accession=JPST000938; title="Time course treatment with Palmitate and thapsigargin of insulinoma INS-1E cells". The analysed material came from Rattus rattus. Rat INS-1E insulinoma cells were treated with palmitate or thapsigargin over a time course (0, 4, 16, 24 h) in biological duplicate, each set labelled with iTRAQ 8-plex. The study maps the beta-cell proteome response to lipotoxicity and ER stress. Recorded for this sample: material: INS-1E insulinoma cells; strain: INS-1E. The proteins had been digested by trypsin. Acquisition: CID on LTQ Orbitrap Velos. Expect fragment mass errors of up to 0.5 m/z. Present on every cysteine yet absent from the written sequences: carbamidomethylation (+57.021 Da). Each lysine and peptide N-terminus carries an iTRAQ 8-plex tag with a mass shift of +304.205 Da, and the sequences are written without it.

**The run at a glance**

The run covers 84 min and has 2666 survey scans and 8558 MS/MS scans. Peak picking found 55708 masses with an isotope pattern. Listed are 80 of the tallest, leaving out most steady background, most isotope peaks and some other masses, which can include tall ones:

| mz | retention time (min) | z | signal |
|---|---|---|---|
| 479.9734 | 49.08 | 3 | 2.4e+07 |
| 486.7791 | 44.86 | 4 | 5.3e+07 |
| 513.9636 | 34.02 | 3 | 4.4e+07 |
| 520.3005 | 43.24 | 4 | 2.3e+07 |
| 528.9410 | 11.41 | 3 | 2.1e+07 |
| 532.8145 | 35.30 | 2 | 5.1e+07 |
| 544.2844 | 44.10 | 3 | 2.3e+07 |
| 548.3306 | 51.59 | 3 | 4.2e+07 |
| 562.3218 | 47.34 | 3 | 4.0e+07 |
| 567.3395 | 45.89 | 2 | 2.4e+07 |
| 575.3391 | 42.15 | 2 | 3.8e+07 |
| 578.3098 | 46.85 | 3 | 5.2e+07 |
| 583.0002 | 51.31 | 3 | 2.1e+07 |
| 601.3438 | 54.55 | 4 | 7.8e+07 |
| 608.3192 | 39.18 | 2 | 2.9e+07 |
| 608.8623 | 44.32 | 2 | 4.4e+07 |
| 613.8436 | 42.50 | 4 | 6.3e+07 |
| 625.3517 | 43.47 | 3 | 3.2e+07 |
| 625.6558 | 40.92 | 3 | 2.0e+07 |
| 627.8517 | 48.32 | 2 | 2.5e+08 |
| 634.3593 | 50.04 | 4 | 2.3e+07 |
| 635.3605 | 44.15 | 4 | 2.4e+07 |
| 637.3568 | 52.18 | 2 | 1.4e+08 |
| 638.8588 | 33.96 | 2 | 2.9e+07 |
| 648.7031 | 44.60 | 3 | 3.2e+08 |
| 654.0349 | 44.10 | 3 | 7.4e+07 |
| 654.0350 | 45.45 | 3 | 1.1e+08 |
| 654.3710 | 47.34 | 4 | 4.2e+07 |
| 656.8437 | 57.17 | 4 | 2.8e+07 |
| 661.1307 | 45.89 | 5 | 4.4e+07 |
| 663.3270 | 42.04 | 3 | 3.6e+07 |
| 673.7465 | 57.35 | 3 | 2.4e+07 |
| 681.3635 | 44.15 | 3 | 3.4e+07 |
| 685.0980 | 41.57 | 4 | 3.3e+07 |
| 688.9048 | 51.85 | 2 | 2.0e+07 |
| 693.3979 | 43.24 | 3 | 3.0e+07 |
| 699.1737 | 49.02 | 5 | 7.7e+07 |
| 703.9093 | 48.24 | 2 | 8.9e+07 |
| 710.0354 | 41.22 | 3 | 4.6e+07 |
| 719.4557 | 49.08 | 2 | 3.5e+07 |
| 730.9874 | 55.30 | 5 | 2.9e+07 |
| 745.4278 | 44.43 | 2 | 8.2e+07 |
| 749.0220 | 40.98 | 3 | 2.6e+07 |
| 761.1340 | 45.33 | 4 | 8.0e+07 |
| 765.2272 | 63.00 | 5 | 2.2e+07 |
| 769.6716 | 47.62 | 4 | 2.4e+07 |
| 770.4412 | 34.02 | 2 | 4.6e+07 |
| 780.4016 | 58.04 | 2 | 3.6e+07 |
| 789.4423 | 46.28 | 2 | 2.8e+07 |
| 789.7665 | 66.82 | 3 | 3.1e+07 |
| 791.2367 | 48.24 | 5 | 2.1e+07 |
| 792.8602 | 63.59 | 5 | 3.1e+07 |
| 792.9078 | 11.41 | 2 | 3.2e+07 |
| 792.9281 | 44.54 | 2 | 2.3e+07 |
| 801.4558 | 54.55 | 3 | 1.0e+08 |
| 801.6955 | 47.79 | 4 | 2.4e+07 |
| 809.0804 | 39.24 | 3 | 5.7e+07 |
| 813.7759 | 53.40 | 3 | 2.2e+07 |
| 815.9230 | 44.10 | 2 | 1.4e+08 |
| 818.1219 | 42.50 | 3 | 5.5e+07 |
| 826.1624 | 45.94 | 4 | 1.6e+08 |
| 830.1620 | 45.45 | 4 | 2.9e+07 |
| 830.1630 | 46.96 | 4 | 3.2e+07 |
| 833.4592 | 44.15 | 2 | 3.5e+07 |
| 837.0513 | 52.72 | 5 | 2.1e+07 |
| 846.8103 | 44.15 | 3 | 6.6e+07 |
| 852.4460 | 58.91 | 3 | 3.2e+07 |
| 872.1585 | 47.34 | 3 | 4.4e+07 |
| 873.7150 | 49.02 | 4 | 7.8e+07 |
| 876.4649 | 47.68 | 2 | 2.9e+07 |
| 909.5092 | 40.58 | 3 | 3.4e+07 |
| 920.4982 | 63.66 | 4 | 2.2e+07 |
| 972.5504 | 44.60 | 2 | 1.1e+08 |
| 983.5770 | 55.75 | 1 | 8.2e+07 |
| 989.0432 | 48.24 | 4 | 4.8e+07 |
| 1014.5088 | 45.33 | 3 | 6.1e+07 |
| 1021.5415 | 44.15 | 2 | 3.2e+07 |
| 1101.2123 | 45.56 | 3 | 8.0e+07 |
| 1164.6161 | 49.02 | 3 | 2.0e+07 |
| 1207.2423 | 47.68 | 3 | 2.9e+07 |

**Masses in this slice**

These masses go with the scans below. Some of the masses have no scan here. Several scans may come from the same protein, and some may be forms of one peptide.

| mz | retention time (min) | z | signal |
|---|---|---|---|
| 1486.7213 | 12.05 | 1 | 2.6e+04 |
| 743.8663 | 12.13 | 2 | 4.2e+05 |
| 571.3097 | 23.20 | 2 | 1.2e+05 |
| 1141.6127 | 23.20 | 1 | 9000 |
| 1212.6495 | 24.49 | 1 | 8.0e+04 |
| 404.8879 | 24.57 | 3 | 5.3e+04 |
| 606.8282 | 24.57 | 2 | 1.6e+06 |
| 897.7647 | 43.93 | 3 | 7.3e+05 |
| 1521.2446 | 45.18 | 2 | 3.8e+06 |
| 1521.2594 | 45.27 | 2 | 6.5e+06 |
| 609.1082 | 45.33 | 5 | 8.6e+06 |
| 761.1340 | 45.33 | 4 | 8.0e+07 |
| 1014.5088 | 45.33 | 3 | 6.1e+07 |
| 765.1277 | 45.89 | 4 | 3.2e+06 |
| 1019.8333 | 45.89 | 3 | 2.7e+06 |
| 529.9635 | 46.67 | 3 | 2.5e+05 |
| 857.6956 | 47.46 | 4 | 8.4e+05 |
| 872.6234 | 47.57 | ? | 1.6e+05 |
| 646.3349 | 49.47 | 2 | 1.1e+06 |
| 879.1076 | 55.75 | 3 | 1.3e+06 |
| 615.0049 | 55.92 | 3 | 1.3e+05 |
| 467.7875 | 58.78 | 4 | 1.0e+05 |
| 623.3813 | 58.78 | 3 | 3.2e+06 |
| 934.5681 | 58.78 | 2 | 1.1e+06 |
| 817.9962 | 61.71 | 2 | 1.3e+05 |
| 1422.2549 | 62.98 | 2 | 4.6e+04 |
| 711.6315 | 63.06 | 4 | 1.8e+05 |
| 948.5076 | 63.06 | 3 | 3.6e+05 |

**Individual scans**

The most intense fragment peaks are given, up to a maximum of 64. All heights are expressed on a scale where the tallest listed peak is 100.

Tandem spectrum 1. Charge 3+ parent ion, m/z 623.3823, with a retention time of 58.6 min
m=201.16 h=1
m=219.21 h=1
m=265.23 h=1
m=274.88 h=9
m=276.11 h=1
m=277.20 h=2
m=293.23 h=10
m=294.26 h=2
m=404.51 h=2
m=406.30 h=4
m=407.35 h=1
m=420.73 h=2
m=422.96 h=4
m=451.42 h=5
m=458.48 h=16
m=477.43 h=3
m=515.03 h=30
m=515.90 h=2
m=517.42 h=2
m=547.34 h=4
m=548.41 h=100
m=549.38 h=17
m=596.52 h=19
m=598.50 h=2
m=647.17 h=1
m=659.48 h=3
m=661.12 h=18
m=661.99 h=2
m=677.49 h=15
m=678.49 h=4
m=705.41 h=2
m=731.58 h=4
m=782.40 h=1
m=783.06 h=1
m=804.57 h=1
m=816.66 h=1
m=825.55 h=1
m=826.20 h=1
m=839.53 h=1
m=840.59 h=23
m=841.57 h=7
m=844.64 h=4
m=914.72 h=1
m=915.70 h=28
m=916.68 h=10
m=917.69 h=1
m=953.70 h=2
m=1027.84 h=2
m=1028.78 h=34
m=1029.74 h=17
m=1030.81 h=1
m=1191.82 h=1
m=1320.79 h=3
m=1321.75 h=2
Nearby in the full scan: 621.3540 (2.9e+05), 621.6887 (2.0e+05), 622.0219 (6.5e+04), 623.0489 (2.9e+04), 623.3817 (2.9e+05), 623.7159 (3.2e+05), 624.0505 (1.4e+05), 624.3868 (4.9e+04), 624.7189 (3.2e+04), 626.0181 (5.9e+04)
Assignment: VLVDLAIYEPK
Confidence in the match: firm, 99%
Alternatives: none
Peaks accounted for: 274.88 is y2++; 420.73 is y4++; 422.96 is b5++; 451.42 is y1; 458.48 is b6++; 477.43 is y5++; 515.03 is b7++; 517.42 is b2; 548.41 is y2; 549.38 is y2 13C; 596.52 is b8++; 659.48 is y3-H2O; 661.12 is b9++; 677.49 is y3; 678.49 is y3 13C; 731.58 is b4; 840.59 is y4; 841.57 is y4 13C; 844.64 is b5; 915.70 is b6; 916.68 is b6 13C; 953.70 is y5; 1028.78 is b7; 1029.74 is b7 13C; 1191.82 is b8; 1320.79 is b9; 1321.75 is b9 13C

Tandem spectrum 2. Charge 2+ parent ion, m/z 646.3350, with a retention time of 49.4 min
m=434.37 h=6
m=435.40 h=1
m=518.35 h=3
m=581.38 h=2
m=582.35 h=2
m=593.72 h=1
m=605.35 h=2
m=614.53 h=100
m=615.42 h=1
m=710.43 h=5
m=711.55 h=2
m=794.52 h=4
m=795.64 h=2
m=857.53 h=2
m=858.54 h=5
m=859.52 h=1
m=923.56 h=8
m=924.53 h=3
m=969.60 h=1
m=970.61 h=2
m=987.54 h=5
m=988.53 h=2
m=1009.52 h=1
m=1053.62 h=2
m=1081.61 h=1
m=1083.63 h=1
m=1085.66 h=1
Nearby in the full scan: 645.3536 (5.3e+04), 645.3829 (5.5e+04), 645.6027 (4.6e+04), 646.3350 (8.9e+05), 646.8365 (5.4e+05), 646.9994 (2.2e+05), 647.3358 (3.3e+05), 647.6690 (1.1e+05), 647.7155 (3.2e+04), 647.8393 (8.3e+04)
Assignment: EFEFLM[+15.9949]R
Confidence in the match: good, 90%
Alternatives: none
Peaks accounted for: 434.37 is b1; 582.35 is y4; 710.43 is b3; 857.53 is b4; 858.54 is y6; 859.52 is y6 13C; 970.61 is b5

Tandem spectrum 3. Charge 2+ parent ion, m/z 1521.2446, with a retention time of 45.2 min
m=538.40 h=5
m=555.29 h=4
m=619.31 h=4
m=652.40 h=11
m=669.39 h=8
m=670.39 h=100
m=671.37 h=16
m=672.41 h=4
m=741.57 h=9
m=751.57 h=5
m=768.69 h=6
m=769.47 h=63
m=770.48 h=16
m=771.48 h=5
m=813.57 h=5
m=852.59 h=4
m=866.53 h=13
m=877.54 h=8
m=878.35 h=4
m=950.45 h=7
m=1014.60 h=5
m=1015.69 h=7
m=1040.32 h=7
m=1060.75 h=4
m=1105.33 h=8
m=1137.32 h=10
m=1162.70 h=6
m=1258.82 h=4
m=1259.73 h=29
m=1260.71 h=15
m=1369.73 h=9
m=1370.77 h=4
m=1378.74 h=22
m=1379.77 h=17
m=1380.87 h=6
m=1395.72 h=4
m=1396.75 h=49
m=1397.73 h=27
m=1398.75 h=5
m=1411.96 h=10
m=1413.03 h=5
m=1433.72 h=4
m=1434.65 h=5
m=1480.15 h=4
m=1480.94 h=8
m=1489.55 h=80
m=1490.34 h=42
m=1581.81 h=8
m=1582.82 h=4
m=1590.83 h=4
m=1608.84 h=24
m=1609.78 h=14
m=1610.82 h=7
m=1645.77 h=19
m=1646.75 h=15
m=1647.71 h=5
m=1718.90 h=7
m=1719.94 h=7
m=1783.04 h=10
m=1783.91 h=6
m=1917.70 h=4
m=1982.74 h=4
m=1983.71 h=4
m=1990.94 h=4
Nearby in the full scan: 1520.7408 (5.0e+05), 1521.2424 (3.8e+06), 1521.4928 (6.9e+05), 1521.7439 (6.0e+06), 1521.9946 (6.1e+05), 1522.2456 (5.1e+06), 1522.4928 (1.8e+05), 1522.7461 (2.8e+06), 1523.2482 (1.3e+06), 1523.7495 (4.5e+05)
Assignment: SYDVPPPPM[+15.9949]EPDHPFYSNISK
Confidence in the match: good, 90%
Alternatives: none
Peaks accounted for: 538.40 is y2; 555.29 is b2; 652.40 is b3-H2O; 670.39 is b3; 671.37 is b3 13C; 741.57 is a4; 751.57 is b4-H2O; 769.47 is b4; 770.48 is b4 13C; 852.59 is y5; 866.53 is b5; 1015.69 is y6; 1060.75 is b7; 1137.32 is y17++; 1162.70 is y7; 1259.73 is y8; 1260.71 is y8 13C; 1378.74 is y9-H2O; 1396.75 is y9; 1397.73 is y9 13C; 1433.72 is b10; 1590.83 is y11-H2O; 1608.84 is y11; 1609.78 is y11 13C; 1645.77 is b12; 1646.75 is b12 13C; 1783.04 is b13; 1783.91 is b13 13C

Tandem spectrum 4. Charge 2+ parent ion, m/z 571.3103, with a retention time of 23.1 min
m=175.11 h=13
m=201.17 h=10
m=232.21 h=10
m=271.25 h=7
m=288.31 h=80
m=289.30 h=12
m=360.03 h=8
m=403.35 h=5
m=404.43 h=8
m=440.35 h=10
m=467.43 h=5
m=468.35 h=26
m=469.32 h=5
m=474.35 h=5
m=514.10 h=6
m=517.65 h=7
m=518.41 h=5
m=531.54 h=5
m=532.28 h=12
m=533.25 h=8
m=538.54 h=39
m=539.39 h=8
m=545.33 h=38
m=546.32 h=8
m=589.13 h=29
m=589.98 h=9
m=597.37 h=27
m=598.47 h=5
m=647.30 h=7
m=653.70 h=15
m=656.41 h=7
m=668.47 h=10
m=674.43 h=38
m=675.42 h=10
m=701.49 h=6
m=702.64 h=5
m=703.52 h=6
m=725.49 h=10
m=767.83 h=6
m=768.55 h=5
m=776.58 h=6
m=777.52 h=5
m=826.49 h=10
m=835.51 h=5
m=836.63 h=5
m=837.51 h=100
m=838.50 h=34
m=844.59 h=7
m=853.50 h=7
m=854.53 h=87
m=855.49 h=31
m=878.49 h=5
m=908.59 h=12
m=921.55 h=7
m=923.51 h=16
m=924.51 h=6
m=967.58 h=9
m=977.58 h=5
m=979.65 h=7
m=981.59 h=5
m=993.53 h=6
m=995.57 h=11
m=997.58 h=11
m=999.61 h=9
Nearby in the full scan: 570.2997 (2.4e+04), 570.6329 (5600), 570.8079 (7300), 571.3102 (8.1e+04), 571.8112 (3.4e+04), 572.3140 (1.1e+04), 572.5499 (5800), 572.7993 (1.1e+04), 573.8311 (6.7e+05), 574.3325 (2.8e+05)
Assignment: YEAGEIR
Confidence in the match: firm, 98%
Alternatives: none
Peaks accounted for: 175.11 is y1; 271.25 is y2-NH3; 288.31 is y2; 440.35 is a1; 468.35 is b1; 469.32 is b1 13C; 474.35 is y4; 545.33 is y5; 546.32 is y5 13C; 597.37 is b2; 598.47 is b2 13C; 656.41 is y6-H2O; 668.47 is b3; 674.43 is y6; 675.42 is y6 13C; 725.49 is b4; 826.49 is a5; 854.53 is b5; 855.49 is b5 13C; 967.58 is b6

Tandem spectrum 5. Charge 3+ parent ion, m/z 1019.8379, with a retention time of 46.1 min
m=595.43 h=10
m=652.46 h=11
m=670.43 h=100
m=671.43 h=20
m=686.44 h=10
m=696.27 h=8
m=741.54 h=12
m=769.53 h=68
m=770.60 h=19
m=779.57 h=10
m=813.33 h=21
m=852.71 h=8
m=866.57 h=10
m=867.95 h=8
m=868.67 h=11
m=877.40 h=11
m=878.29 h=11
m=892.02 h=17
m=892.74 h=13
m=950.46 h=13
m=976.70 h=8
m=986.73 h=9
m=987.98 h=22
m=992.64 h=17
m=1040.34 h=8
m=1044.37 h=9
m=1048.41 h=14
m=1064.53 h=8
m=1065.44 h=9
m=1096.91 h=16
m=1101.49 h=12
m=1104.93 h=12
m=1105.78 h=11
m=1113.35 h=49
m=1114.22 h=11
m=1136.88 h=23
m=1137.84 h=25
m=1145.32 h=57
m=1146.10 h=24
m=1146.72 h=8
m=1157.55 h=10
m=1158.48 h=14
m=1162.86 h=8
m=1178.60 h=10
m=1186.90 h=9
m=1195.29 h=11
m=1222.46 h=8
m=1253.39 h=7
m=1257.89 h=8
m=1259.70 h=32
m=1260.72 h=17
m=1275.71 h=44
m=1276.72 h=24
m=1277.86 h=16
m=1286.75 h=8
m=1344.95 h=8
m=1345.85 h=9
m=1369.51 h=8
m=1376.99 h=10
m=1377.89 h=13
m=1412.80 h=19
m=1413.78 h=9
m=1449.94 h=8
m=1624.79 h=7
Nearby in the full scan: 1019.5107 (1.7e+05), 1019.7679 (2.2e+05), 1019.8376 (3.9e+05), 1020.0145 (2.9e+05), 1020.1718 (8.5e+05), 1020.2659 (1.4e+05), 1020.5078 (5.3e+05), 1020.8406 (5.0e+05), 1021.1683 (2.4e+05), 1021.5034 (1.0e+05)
Against scan 3, this peptide measures about 16.02 Da heavier. Recurring here: scan 3's b3, b4, b5, y5 and y7. Shifted by that mass, divided by the ion's charge: scan 3's y8 to 1275.71, y9 to 1412.80, y11 to 1624.79, y17++ to 1145.32.
Assignment: SYDVPPPPM[+15.9949]EPDHP[+15.9949]FYSNISK
Confidence in the match: tentative, 55%
Alternatives: none
Peaks accounted for: 652.46 is b3-H2O; 670.43 is b3; 671.43 is b3 13C; 769.53 is b4; 770.60 is b4 13C; 813.33 is y11++; 852.71 is y5; 866.57 is b5; 877.40 is y12++; 892.02 is b13++; 1048.41 is y15++; 1096.91 is y16++; 1145.32 is y17++; 1157.55 is b8; 1162.86 is y7; 1257.89 is y8-H2O; 1275.71 is y8; 1276.72 is y8 13C; 1286.75 is b9-H2O; 1412.80 is y9; 1413.78 is y9 13C; 1624.79 is y11

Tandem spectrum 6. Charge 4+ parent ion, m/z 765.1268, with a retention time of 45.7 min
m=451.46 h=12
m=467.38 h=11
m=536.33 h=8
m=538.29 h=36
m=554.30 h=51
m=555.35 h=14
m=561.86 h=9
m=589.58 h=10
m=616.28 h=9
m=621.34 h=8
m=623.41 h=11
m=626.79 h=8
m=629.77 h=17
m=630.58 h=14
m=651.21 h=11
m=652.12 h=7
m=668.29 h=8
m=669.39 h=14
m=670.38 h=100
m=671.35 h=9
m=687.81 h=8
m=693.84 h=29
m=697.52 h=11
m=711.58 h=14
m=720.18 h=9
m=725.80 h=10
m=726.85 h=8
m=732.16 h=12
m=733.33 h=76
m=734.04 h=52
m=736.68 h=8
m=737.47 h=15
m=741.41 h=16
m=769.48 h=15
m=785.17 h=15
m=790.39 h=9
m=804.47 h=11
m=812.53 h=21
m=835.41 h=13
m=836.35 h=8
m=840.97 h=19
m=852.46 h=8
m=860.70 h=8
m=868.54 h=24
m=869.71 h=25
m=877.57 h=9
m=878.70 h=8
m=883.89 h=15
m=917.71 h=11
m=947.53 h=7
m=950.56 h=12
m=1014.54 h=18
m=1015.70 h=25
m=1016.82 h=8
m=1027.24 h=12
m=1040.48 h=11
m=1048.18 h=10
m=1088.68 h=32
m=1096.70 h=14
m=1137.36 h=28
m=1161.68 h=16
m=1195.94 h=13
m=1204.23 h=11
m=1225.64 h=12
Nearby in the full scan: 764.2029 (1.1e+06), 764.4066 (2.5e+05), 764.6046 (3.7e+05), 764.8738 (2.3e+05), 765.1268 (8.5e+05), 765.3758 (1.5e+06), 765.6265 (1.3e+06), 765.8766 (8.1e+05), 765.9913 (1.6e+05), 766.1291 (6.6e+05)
Compared with scan 3, this peptide measures about 16.00 Da heavier. Recurring here: that scan's b3, b4, y2, y5 and y6.
Assignment: SYDVPPPPM[+31.9898]EPDHPFYSNISK
Confidence in the match: good, 85%
Alternatives: none
Peaks accounted for: 451.46 is y1; 538.29 is y2; 670.38 is b3; 671.35 is b3 13C; 741.41 is a4; 769.48 is b4; 852.46 is y5; 860.70 is y12-H2O++; 869.71 is y12++; 1015.70 is y6; 1016.82 is y6 13C; 1048.18 is y15++; 1096.70 is y16++; 1204.23 is b18++

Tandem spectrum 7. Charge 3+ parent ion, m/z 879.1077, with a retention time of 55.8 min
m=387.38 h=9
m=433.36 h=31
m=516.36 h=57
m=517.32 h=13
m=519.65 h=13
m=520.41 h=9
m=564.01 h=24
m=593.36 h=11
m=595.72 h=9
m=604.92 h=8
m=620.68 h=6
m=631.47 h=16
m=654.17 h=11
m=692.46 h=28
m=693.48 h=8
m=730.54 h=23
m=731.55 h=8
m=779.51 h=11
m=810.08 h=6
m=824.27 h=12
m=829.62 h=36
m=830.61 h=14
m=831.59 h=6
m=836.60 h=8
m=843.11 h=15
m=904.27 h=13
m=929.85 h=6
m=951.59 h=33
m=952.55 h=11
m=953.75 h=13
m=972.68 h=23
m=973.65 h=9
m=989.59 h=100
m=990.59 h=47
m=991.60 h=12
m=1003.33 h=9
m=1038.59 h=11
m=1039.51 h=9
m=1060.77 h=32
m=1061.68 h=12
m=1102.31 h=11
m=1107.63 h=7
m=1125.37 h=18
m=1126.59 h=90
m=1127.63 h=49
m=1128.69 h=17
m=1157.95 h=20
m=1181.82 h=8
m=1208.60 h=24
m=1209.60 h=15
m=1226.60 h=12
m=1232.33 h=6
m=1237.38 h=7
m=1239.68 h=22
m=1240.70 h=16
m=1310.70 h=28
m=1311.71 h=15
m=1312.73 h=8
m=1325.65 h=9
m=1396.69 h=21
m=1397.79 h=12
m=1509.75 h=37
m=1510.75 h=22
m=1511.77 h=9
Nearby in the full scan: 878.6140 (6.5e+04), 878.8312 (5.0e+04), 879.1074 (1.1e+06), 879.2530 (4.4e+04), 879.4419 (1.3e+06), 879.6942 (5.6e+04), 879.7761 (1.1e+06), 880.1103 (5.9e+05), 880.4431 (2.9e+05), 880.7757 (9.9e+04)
Assignment: QCVSGDSSTVALHCVVDELVR
Confidence in the match: firm, 99%
Alternatives: none
Peaks accounted for: 387.38 is y3; 433.36 is b1; 516.36 is y4; 517.32 is y4 13C; 564.01 is y9++; 593.36 is b2; 620.68 is y10++; 631.47 is y5; 692.46 is b3; 693.48 is b3 13C; 730.54 is y6; 731.55 is y6 13C; 779.51 is b4; 824.27 is b13++; 829.62 is y7; 830.61 is y7 13C; 836.60 is b5; 843.11 is y15++; 904.27 is b14++; 951.59 is b6; 952.55 is b6 13C; 953.75 is b15++; 972.68 is y18++; 989.59 is y8; 990.59 is y8 13C; 1003.33 is b16++; 1038.59 is b7; 1039.51 is b7 13C; 1060.77 is b17++; 1102.31 is y20++; 1107.63 is b8-H2O; 1126.59 is y9; 1127.63 is y9 13C; 1181.82 is b19++; 1208.60 is b9-H2O; 1226.60 is b9; 1239.68 is y10; 1240.70 is y10 13C; 1310.70 is y11; 1311.71 is y11 13C; 1325.65 is b10; 1396.69 is b11; 1397.79 is b11 13C; 1509.75 is b12

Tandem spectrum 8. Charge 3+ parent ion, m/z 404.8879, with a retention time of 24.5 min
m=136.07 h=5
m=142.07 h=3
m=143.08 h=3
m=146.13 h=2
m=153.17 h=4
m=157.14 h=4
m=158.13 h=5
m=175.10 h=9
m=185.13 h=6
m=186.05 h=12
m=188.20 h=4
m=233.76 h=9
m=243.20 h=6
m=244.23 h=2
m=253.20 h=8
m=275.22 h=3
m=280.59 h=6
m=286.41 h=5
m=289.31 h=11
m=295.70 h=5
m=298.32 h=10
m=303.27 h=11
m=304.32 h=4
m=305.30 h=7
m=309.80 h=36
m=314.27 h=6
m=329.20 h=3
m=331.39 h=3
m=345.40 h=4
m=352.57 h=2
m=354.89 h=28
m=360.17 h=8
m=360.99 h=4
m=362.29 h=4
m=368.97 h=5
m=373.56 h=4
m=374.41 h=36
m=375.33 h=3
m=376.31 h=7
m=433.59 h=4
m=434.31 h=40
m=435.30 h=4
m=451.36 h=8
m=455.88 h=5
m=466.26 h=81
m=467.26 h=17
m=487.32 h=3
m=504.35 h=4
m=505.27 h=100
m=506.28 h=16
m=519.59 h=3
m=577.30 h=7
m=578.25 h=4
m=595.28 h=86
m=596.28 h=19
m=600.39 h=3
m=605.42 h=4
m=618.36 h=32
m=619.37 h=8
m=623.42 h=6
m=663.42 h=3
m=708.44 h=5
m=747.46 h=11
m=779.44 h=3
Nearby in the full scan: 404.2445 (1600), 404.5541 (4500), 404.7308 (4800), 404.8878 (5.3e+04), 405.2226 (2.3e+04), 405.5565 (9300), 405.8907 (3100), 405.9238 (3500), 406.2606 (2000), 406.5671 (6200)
Assignment: EALEYQR
Confidence in the match: firm, 99%
Alternatives: none
Peaks accounted for: 136.07 is Y immonium; 157.14 is y1-H2O; 158.13 is y1-NH3; 175.10 is y1; 233.76 is y3++; 253.20 is b2++; 289.31 is y4-H2O++; 298.32 is y4++; 303.27 is y2; 309.80 is b3++; 354.89 is y5++; 374.41 is b4++; 434.31 is b1; 435.30 is b1 13C; 466.26 is y3; 467.26 is y3 13C; 487.32 is b2-H2O; 505.27 is b2; 506.28 is b2 13C; 595.28 is y4; 596.28 is y4 13C; 600.39 is b3-H2O; 618.36 is b3; 619.37 is b3 13C; 708.44 is y5; 747.46 is b4; 779.44 is y6

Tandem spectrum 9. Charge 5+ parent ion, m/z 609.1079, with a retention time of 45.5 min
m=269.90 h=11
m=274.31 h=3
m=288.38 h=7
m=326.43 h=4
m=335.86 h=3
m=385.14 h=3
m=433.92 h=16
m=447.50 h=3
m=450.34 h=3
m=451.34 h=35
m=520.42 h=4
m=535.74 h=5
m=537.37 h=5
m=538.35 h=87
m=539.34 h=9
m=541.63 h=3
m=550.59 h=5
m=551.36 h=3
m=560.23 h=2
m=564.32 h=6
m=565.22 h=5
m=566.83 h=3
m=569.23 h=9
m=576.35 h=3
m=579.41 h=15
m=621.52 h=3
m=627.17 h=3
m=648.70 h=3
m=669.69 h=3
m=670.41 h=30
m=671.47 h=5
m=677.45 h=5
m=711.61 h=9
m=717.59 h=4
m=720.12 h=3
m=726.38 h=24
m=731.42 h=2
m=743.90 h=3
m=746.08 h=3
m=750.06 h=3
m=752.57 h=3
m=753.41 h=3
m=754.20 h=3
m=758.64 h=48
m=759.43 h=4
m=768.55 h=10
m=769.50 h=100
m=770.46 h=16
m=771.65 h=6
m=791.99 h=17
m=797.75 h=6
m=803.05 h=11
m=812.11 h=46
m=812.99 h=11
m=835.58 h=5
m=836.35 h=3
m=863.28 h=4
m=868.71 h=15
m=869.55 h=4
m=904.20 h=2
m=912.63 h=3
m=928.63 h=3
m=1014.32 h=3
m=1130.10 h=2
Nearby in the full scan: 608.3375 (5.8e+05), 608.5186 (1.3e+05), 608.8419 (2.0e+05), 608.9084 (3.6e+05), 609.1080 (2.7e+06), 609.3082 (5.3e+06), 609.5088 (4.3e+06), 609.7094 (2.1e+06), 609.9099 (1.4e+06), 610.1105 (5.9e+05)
Same neutral mass as scan 3, in a different charge state and at about the same time. The peaks in common include that scan's b3, b4 and y2.
Assignment: SYDVPPPPM[+15.9949]EPDHPFYSNISK
Confidence in the match: good, 90%
Alternatives: none
Peaks accounted for: 269.90 is y2++; 433.92 is b5++; 451.34 is y1; 520.42 is y2-H2O; 538.35 is y2; 539.34 is y2 13C; 579.41 is b8++; 670.41 is b3; 671.47 is b3 13C; 717.59 is b10++; 726.38 is y16+++; 758.64 is y17+++; 769.50 is b4; 770.46 is b4 13C

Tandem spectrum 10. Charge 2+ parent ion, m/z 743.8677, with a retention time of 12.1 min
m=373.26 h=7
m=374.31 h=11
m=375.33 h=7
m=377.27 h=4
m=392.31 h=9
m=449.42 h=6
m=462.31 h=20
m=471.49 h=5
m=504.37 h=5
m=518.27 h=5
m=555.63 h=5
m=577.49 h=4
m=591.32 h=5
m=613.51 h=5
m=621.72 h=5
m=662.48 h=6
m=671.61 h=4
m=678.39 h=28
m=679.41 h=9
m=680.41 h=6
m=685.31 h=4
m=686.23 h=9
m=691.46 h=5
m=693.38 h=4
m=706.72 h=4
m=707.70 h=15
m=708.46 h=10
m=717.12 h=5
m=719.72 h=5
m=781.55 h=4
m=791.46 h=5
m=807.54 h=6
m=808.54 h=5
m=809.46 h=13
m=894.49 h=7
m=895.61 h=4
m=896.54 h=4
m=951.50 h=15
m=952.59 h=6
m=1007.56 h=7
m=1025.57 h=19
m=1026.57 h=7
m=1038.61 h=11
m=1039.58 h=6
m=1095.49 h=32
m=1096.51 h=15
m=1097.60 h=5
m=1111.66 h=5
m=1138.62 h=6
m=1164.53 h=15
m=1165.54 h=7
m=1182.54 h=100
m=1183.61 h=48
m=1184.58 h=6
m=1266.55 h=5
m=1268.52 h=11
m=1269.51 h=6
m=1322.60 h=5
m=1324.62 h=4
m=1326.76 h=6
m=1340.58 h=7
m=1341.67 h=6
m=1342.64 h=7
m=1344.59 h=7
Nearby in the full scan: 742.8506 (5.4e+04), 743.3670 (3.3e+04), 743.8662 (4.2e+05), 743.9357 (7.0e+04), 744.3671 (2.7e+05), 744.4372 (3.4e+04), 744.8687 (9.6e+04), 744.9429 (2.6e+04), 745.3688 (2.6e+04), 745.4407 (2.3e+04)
Assignment: SGSGSESELSSR
Confidence in the match: firm, 99%
Alternatives: none
Peaks accounted for: 392.31 is b1; 449.42 is b2; 462.31 is y4; 518.27 is b3-H2O; 591.32 is y5; 662.48 is b5-H2O; 678.39 is y6; 679.41 is y6 13C; 680.41 is b5; 791.46 is b6-H2O; 807.54 is y7; 809.46 is b6; 894.49 is y8; 895.61 is y8 13C; 896.54 is b7; 951.50 is y9; 952.59 is y9 13C; 1007.56 is b8-H2O; 1025.57 is b8; 1026.57 is b8 13C; 1038.61 is y10; 1039.58 is y10 13C; 1095.49 is y11; 1096.51 is y11 13C; 1138.62 is b9

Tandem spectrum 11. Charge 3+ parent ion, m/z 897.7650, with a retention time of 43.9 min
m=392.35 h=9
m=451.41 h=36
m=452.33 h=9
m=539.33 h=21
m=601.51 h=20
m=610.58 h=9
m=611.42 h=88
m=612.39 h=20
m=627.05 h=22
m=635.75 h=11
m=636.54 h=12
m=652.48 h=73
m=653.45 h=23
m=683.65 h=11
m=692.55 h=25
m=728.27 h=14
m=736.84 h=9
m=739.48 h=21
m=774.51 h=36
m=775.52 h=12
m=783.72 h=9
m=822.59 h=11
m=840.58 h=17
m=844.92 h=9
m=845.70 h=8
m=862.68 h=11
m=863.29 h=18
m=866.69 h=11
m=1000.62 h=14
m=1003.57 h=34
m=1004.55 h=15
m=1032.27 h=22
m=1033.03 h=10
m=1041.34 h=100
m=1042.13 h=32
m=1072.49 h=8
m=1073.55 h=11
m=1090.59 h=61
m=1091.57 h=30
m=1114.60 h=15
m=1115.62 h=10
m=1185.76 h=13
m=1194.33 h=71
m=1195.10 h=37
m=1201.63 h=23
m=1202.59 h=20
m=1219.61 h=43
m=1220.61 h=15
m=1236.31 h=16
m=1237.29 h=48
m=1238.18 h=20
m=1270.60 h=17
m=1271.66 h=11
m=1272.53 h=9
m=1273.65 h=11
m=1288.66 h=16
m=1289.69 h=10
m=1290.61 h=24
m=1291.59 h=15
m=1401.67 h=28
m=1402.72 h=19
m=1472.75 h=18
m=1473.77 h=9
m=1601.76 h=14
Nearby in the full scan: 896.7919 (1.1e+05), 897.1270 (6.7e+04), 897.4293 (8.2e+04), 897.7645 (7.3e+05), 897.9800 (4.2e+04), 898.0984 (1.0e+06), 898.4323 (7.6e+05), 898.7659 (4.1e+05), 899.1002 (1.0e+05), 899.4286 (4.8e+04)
Assignment: SFISTCNSSLAESDNYCK
Confidence in the match: firm, 99%
Alternatives: none
Peaks accounted for: 392.35 is b1; 451.41 is y1; 452.33 is y1 13C; 539.33 is b2; 610.58 is y7++; 611.42 is y2; 612.39 is y2 13C; 652.48 is b3; 653.45 is b3 13C; 692.55 is b10-H2O++; 736.84 is b11++ or y10-H2O++; 739.48 is b4; 774.51 is y3; 775.52 is y3 13C; 822.59 is b5-H2O; 840.58 is b5; 844.92 is b13++; 1000.62 is b6; 1003.57 is y5; 1004.55 is y5 13C; 1032.27 is b16-H2O++; 1041.34 is b16++; 1073.55 is y6-NH3; 1090.59 is y6; 1091.57 is y6 13C; 1114.60 is b7; 1115.62 is b7 13C; 1201.63 is b8; 1219.61 is y7; 1220.61 is y7 13C; 1273.65 is y8-NH3; 1288.66 is b9; 1289.69 is b9 13C; 1290.61 is y8; 1291.59 is y8 13C; 1401.67 is b10; 1402.72 is b10 13C; 1472.75 is b11; 1473.77 is b11 13C; 1601.76 is b12

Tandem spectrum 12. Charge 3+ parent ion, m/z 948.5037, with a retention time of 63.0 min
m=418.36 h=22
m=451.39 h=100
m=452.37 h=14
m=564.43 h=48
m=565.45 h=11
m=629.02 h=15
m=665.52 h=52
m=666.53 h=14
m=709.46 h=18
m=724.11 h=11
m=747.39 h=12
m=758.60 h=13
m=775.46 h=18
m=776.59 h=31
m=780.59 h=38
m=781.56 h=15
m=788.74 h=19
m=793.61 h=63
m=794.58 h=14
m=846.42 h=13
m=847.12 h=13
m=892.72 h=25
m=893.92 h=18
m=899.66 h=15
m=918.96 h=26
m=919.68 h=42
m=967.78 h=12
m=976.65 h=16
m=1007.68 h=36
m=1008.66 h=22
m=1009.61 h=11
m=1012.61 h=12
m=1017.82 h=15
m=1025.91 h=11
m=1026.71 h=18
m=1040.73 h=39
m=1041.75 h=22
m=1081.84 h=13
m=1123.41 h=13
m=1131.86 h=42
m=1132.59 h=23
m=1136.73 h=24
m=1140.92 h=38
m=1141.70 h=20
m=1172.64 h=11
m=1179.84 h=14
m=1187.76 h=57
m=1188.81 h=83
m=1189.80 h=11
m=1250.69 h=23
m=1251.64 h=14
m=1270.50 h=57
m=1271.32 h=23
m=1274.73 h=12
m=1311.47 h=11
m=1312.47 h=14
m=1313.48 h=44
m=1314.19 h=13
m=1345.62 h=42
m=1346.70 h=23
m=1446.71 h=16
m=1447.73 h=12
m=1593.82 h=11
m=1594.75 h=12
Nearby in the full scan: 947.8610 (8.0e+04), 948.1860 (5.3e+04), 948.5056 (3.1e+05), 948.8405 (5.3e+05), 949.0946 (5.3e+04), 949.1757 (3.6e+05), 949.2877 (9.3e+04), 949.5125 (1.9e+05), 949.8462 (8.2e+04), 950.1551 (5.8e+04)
Assignment: IYQAFLM[+15.9949]SATFNEDVQTLK
Confidence in the match: firm, 99%
Alternatives: none
Peaks accounted for: 418.36 is b1; 451.39 is y1; 452.37 is y1 13C; 564.43 is y2; 565.45 is y2 13C; 665.52 is y3; 666.53 is y3 13C; 709.46 is b3; 724.11 is b10++; 776.59 is y4-NH3 or y11-H2O++; 780.59 is b4; 781.56 is b4 13C; 793.61 is y4; 794.58 is y4 13C; 892.72 is y5; 918.96 is b13++; 967.78 is b14-H2O++; 976.65 is b14++; 1007.68 is y6; 1008.66 is y6 13C; 1040.73 is b6; 1041.75 is b6 13C; 1131.86 is b17-H2O++ or y17++; 1136.73 is y7; 1140.92 is b17++; 1187.76 is b7; 1250.69 is y8; 1251.64 is y8 13C; 1274.73 is b8; 1446.71 is b10; 1447.73 is b10 13C; 1593.82 is b11; 1594.75 is b11 13C

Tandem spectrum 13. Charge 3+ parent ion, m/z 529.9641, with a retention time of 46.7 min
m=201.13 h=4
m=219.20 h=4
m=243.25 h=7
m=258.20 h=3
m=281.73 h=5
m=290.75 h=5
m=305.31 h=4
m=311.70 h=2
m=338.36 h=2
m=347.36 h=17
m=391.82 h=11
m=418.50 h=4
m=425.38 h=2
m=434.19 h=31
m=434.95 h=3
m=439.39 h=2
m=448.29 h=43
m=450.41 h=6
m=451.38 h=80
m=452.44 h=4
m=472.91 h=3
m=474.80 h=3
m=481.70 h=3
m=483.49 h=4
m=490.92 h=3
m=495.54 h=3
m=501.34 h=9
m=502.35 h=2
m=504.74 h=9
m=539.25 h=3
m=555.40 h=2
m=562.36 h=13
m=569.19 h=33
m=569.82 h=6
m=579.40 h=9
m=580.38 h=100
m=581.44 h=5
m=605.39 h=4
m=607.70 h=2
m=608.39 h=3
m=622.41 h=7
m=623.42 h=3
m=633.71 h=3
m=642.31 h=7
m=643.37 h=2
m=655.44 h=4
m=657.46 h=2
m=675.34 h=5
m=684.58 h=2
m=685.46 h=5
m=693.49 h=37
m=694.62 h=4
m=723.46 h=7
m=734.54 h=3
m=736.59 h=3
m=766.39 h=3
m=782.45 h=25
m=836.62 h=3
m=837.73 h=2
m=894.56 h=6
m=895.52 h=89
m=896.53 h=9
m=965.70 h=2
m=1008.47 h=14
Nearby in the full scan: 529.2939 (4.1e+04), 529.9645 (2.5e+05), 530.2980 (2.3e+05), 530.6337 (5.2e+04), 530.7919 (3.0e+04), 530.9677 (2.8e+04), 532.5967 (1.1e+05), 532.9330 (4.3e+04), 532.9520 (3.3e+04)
Assignment: unknown

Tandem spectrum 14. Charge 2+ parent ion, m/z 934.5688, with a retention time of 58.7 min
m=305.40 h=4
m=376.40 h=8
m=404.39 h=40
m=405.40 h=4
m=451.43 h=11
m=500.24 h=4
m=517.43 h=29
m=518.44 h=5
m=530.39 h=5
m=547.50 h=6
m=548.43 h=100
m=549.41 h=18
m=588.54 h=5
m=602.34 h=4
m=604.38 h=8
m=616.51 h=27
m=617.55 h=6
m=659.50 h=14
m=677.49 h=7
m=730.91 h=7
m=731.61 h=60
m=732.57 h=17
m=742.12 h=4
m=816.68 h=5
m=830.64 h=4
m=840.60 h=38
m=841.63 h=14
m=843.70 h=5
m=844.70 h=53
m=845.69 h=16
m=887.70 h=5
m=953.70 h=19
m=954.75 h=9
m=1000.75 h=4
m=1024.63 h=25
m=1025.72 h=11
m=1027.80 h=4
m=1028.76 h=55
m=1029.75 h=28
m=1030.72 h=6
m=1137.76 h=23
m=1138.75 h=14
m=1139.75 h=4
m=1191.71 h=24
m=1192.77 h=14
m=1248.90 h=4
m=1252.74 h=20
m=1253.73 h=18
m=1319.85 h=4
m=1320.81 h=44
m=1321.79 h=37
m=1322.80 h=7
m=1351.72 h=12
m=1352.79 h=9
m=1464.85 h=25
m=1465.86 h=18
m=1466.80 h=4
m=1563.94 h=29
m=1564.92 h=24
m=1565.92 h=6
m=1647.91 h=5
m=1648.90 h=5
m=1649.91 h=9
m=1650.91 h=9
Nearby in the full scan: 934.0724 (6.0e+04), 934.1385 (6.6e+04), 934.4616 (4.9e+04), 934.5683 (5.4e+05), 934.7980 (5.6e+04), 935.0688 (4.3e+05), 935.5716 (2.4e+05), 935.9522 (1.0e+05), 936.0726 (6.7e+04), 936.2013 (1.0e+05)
Same neutral mass as scan 1, at another charge and at about the same time. Shared peaks include scan 1's b7, b8, b9, y1, y2, y3, y4 and y5.
Assignment: VLVDLAIYEPK
Confidence in the match: firm, 99%
Alternatives: none
Peaks accounted for: 376.40 is a1; 404.39 is b1; 405.40 is b1 13C; 451.43 is y1; 517.43 is b2; 518.44 is b2 13C; 530.39 is y2-H2O; 548.43 is y2; 549.41 is y2 13C; 588.54 is a3; 616.51 is b3; 617.55 is b3 13C; 659.50 is y3-H2O; 677.49 is y3; 731.61 is b4; 732.57 is b4 13C; 816.68 is a5; 840.60 is y4; 841.63 is y4 13C; 844.70 is b5; 845.69 is b5 13C; 887.70 is a6; 953.70 is y5; 954.75 is y5 13C; 1000.75 is a7; 1024.63 is y6; 1025.72 is y6 13C; 1028.76 is b7; 1029.75 is b7 13C; 1137.76 is y7; 1138.75 is y7 13C; 1191.71 is b8; 1192.77 is b8 13C; 1252.74 is y8; 1253.73 is y8 13C; 1320.81 is b9; 1321.79 is b9 13C; 1351.72 is y9; 1352.79 is y9 13C; 1464.85 is y10; 1465.86 is y10 13C

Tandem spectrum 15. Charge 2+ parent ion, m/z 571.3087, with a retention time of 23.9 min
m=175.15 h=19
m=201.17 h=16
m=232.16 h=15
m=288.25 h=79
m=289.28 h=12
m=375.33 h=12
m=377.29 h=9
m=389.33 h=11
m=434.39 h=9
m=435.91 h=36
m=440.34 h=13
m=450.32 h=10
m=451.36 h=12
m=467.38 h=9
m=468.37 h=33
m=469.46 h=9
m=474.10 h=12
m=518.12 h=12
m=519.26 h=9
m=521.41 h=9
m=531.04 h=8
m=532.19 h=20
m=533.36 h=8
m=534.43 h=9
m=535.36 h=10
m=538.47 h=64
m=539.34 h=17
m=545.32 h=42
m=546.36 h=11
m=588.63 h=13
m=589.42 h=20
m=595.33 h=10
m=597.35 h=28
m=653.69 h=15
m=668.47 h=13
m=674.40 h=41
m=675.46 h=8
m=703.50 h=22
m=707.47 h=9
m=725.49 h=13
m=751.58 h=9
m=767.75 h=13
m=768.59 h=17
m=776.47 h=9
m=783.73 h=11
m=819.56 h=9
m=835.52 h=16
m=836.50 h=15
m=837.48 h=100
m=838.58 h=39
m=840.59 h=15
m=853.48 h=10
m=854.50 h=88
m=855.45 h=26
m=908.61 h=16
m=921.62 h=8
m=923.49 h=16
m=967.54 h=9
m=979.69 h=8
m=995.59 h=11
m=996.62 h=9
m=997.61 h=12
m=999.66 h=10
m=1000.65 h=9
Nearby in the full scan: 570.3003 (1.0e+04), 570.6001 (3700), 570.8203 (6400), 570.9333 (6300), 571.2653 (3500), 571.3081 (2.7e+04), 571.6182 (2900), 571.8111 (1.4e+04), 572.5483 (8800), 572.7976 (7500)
The same precursor as scan 4. The peaks in common include that scan's b3, b4, b5, b6, y1, y2, y5 and y6.
Assignment: YEAGEIR
Confidence in the match: firm, 98%
Alternatives: none
Peaks accounted for: 175.15 is y1; 288.25 is y2; 440.34 is a1; 468.37 is b1; 469.46 is b1 13C; 545.32 is y5; 546.36 is y5 13C; 597.35 is b2; 668.47 is b3; 674.40 is y6; 675.46 is y6 13C; 707.47 is b4-H2O; 725.49 is b4; 854.50 is b5; 855.45 is b5 13C; 967.54 is b6

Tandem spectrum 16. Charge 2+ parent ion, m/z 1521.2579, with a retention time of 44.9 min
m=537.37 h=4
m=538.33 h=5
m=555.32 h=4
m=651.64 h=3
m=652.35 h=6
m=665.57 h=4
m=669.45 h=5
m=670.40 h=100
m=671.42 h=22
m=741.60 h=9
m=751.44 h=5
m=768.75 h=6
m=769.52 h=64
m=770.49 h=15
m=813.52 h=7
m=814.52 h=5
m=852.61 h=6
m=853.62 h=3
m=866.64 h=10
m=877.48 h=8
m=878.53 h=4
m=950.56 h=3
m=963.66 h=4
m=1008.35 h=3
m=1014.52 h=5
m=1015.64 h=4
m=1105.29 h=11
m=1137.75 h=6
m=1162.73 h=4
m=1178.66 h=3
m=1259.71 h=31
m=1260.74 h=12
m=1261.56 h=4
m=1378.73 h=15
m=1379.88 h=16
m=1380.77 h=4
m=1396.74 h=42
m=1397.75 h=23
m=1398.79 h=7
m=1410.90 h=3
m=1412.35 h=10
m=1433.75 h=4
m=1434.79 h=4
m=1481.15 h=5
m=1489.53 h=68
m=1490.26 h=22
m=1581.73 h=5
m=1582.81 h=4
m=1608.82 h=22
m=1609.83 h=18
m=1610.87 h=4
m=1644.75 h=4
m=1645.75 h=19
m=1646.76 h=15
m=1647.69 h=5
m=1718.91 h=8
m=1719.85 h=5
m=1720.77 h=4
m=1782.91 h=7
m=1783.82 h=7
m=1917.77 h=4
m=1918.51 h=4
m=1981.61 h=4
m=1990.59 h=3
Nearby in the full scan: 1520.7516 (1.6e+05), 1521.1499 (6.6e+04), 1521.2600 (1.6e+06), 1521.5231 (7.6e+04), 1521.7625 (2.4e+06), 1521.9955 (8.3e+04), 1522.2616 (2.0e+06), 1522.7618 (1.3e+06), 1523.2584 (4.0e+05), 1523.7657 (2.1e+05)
The same precursor as scan 3 and at about the same time. Recurring here: that scan's b12, b13, y5, y6, y7, y8, y9 and y11.
Assignment: SYDVPPPPM[+15.9949]EPDHPFYSNISK
Confidence in the match: firm, 99%
Alternatives: none
Peaks accounted for: 537.37 is b2-H2O; 555.32 is b2; 651.64 is y3; 652.35 is b3-H2O; 670.40 is b3; 671.42 is b3 13C; 751.44 is b4-H2O; 769.52 is b4; 770.49 is b4 13C; 852.61 is y5; 853.62 is y5 13C; 866.64 is b5; 963.66 is b6; 1015.64 is y6; 1162.73 is y7; 1259.71 is y8; 1260.74 is y8 13C; 1378.73 is y9-H2O; 1379.88 is y9-NH3; 1380.77 is y9-NH3 13C; 1396.74 is y9; 1397.75 is y9 13C; 1433.75 is b10; 1434.79 is b10 13C; 1608.82 is y11; 1609.83 is y11 13C; 1645.75 is b12; 1646.76 is b12 13C; 1782.91 is b13; 1783.82 is b13 13C

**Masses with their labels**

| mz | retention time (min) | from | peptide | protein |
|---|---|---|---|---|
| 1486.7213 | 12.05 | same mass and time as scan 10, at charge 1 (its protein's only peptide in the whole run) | SGSGSESELSSR | Dvl2 (rests on one peptide) |
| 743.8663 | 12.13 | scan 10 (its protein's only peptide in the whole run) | SGSGSESELSSR | Dvl2 (rests on one peptide) |
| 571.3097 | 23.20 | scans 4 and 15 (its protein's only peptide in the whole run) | YEAGEIR | Slco3a1 (rests on one peptide) |
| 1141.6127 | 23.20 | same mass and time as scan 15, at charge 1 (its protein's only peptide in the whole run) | YEAGEIR | Slco3a1 (rests on one peptide) |
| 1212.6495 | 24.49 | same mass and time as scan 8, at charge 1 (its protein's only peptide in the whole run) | EALEYQR | Smarcc2 (rests on one peptide) |
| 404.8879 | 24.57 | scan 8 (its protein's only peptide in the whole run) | EALEYQR | Smarcc2 (rests on one peptide) |
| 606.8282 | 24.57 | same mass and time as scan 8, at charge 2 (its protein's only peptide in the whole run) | EALEYQR | Smarcc2 (rests on one peptide) |
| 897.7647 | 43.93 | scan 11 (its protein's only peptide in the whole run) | SFISTCNSSLAESDNYCK | Dicer1 (rests on one peptide) |
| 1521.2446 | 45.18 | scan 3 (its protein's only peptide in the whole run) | SYDVPPPPM[+15.9949]EPDHPFYSNISK | Pgam1 (rests on one peptide) |
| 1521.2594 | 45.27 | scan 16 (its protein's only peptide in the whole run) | SYDVPPPPM[+15.9949]EPDHPFYSNISK | Pgam1 (rests on one peptide) |
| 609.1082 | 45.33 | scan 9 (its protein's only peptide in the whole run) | SYDVPPPPM[+15.9949]EPDHPFYSNISK | Pgam1 (rests on one peptide) |
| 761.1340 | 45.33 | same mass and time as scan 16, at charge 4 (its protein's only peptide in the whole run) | SYDVPPPPM[+15.9949]EPDHPFYSNISK | Pgam1 (rests on one peptide) |
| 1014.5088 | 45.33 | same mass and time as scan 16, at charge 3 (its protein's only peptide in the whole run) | SYDVPPPPM[+15.9949]EPDHPFYSNISK | Pgam1 (rests on one peptide) |
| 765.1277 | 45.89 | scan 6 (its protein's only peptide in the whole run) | SYDVPPPPM[+31.9898]EPDHPFYSNISK | Pgam1 (rests on one peptide) |
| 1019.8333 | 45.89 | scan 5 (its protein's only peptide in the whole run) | SYDVPPPPM[+15.9949]EPDHP[+15.9949]FYSNISK (uncertain) | Pgam1, if the peptide is right (rests on one peptide) |
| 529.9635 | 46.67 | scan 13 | unknown | - |
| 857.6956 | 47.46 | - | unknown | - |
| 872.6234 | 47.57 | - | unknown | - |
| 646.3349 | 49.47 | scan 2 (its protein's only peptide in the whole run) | EFEFLM[+15.9949]R | Foxk1 (rests on one peptide) |
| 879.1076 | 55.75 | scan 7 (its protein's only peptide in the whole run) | QCVSGDSSTVALHCVVDELVR | Cars2 (rests on one peptide) |
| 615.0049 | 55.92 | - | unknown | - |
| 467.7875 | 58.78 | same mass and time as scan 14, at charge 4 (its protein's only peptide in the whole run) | VLVDLAIYEPK | Mrpl20 (rests on one peptide) |
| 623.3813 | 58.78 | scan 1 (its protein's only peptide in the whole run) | VLVDLAIYEPK | Mrpl20 (rests on one peptide) |
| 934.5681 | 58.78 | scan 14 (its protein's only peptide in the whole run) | VLVDLAIYEPK | Mrpl20 (rests on one peptide) |
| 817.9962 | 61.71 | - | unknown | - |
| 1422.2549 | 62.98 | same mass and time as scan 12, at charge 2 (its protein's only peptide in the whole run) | IYQAFLM[+15.9949]SATFNEDVQTLK | Ddx56 (rests on one peptide) |
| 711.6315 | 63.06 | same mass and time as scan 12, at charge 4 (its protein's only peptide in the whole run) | IYQAFLM[+15.9949]SATFNEDVQTLK | Ddx56 (rests on one peptide) |
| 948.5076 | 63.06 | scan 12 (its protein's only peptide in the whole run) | IYQAFLM[+15.9949]SATFNEDVQTLK | Ddx56 (rests on one peptide) |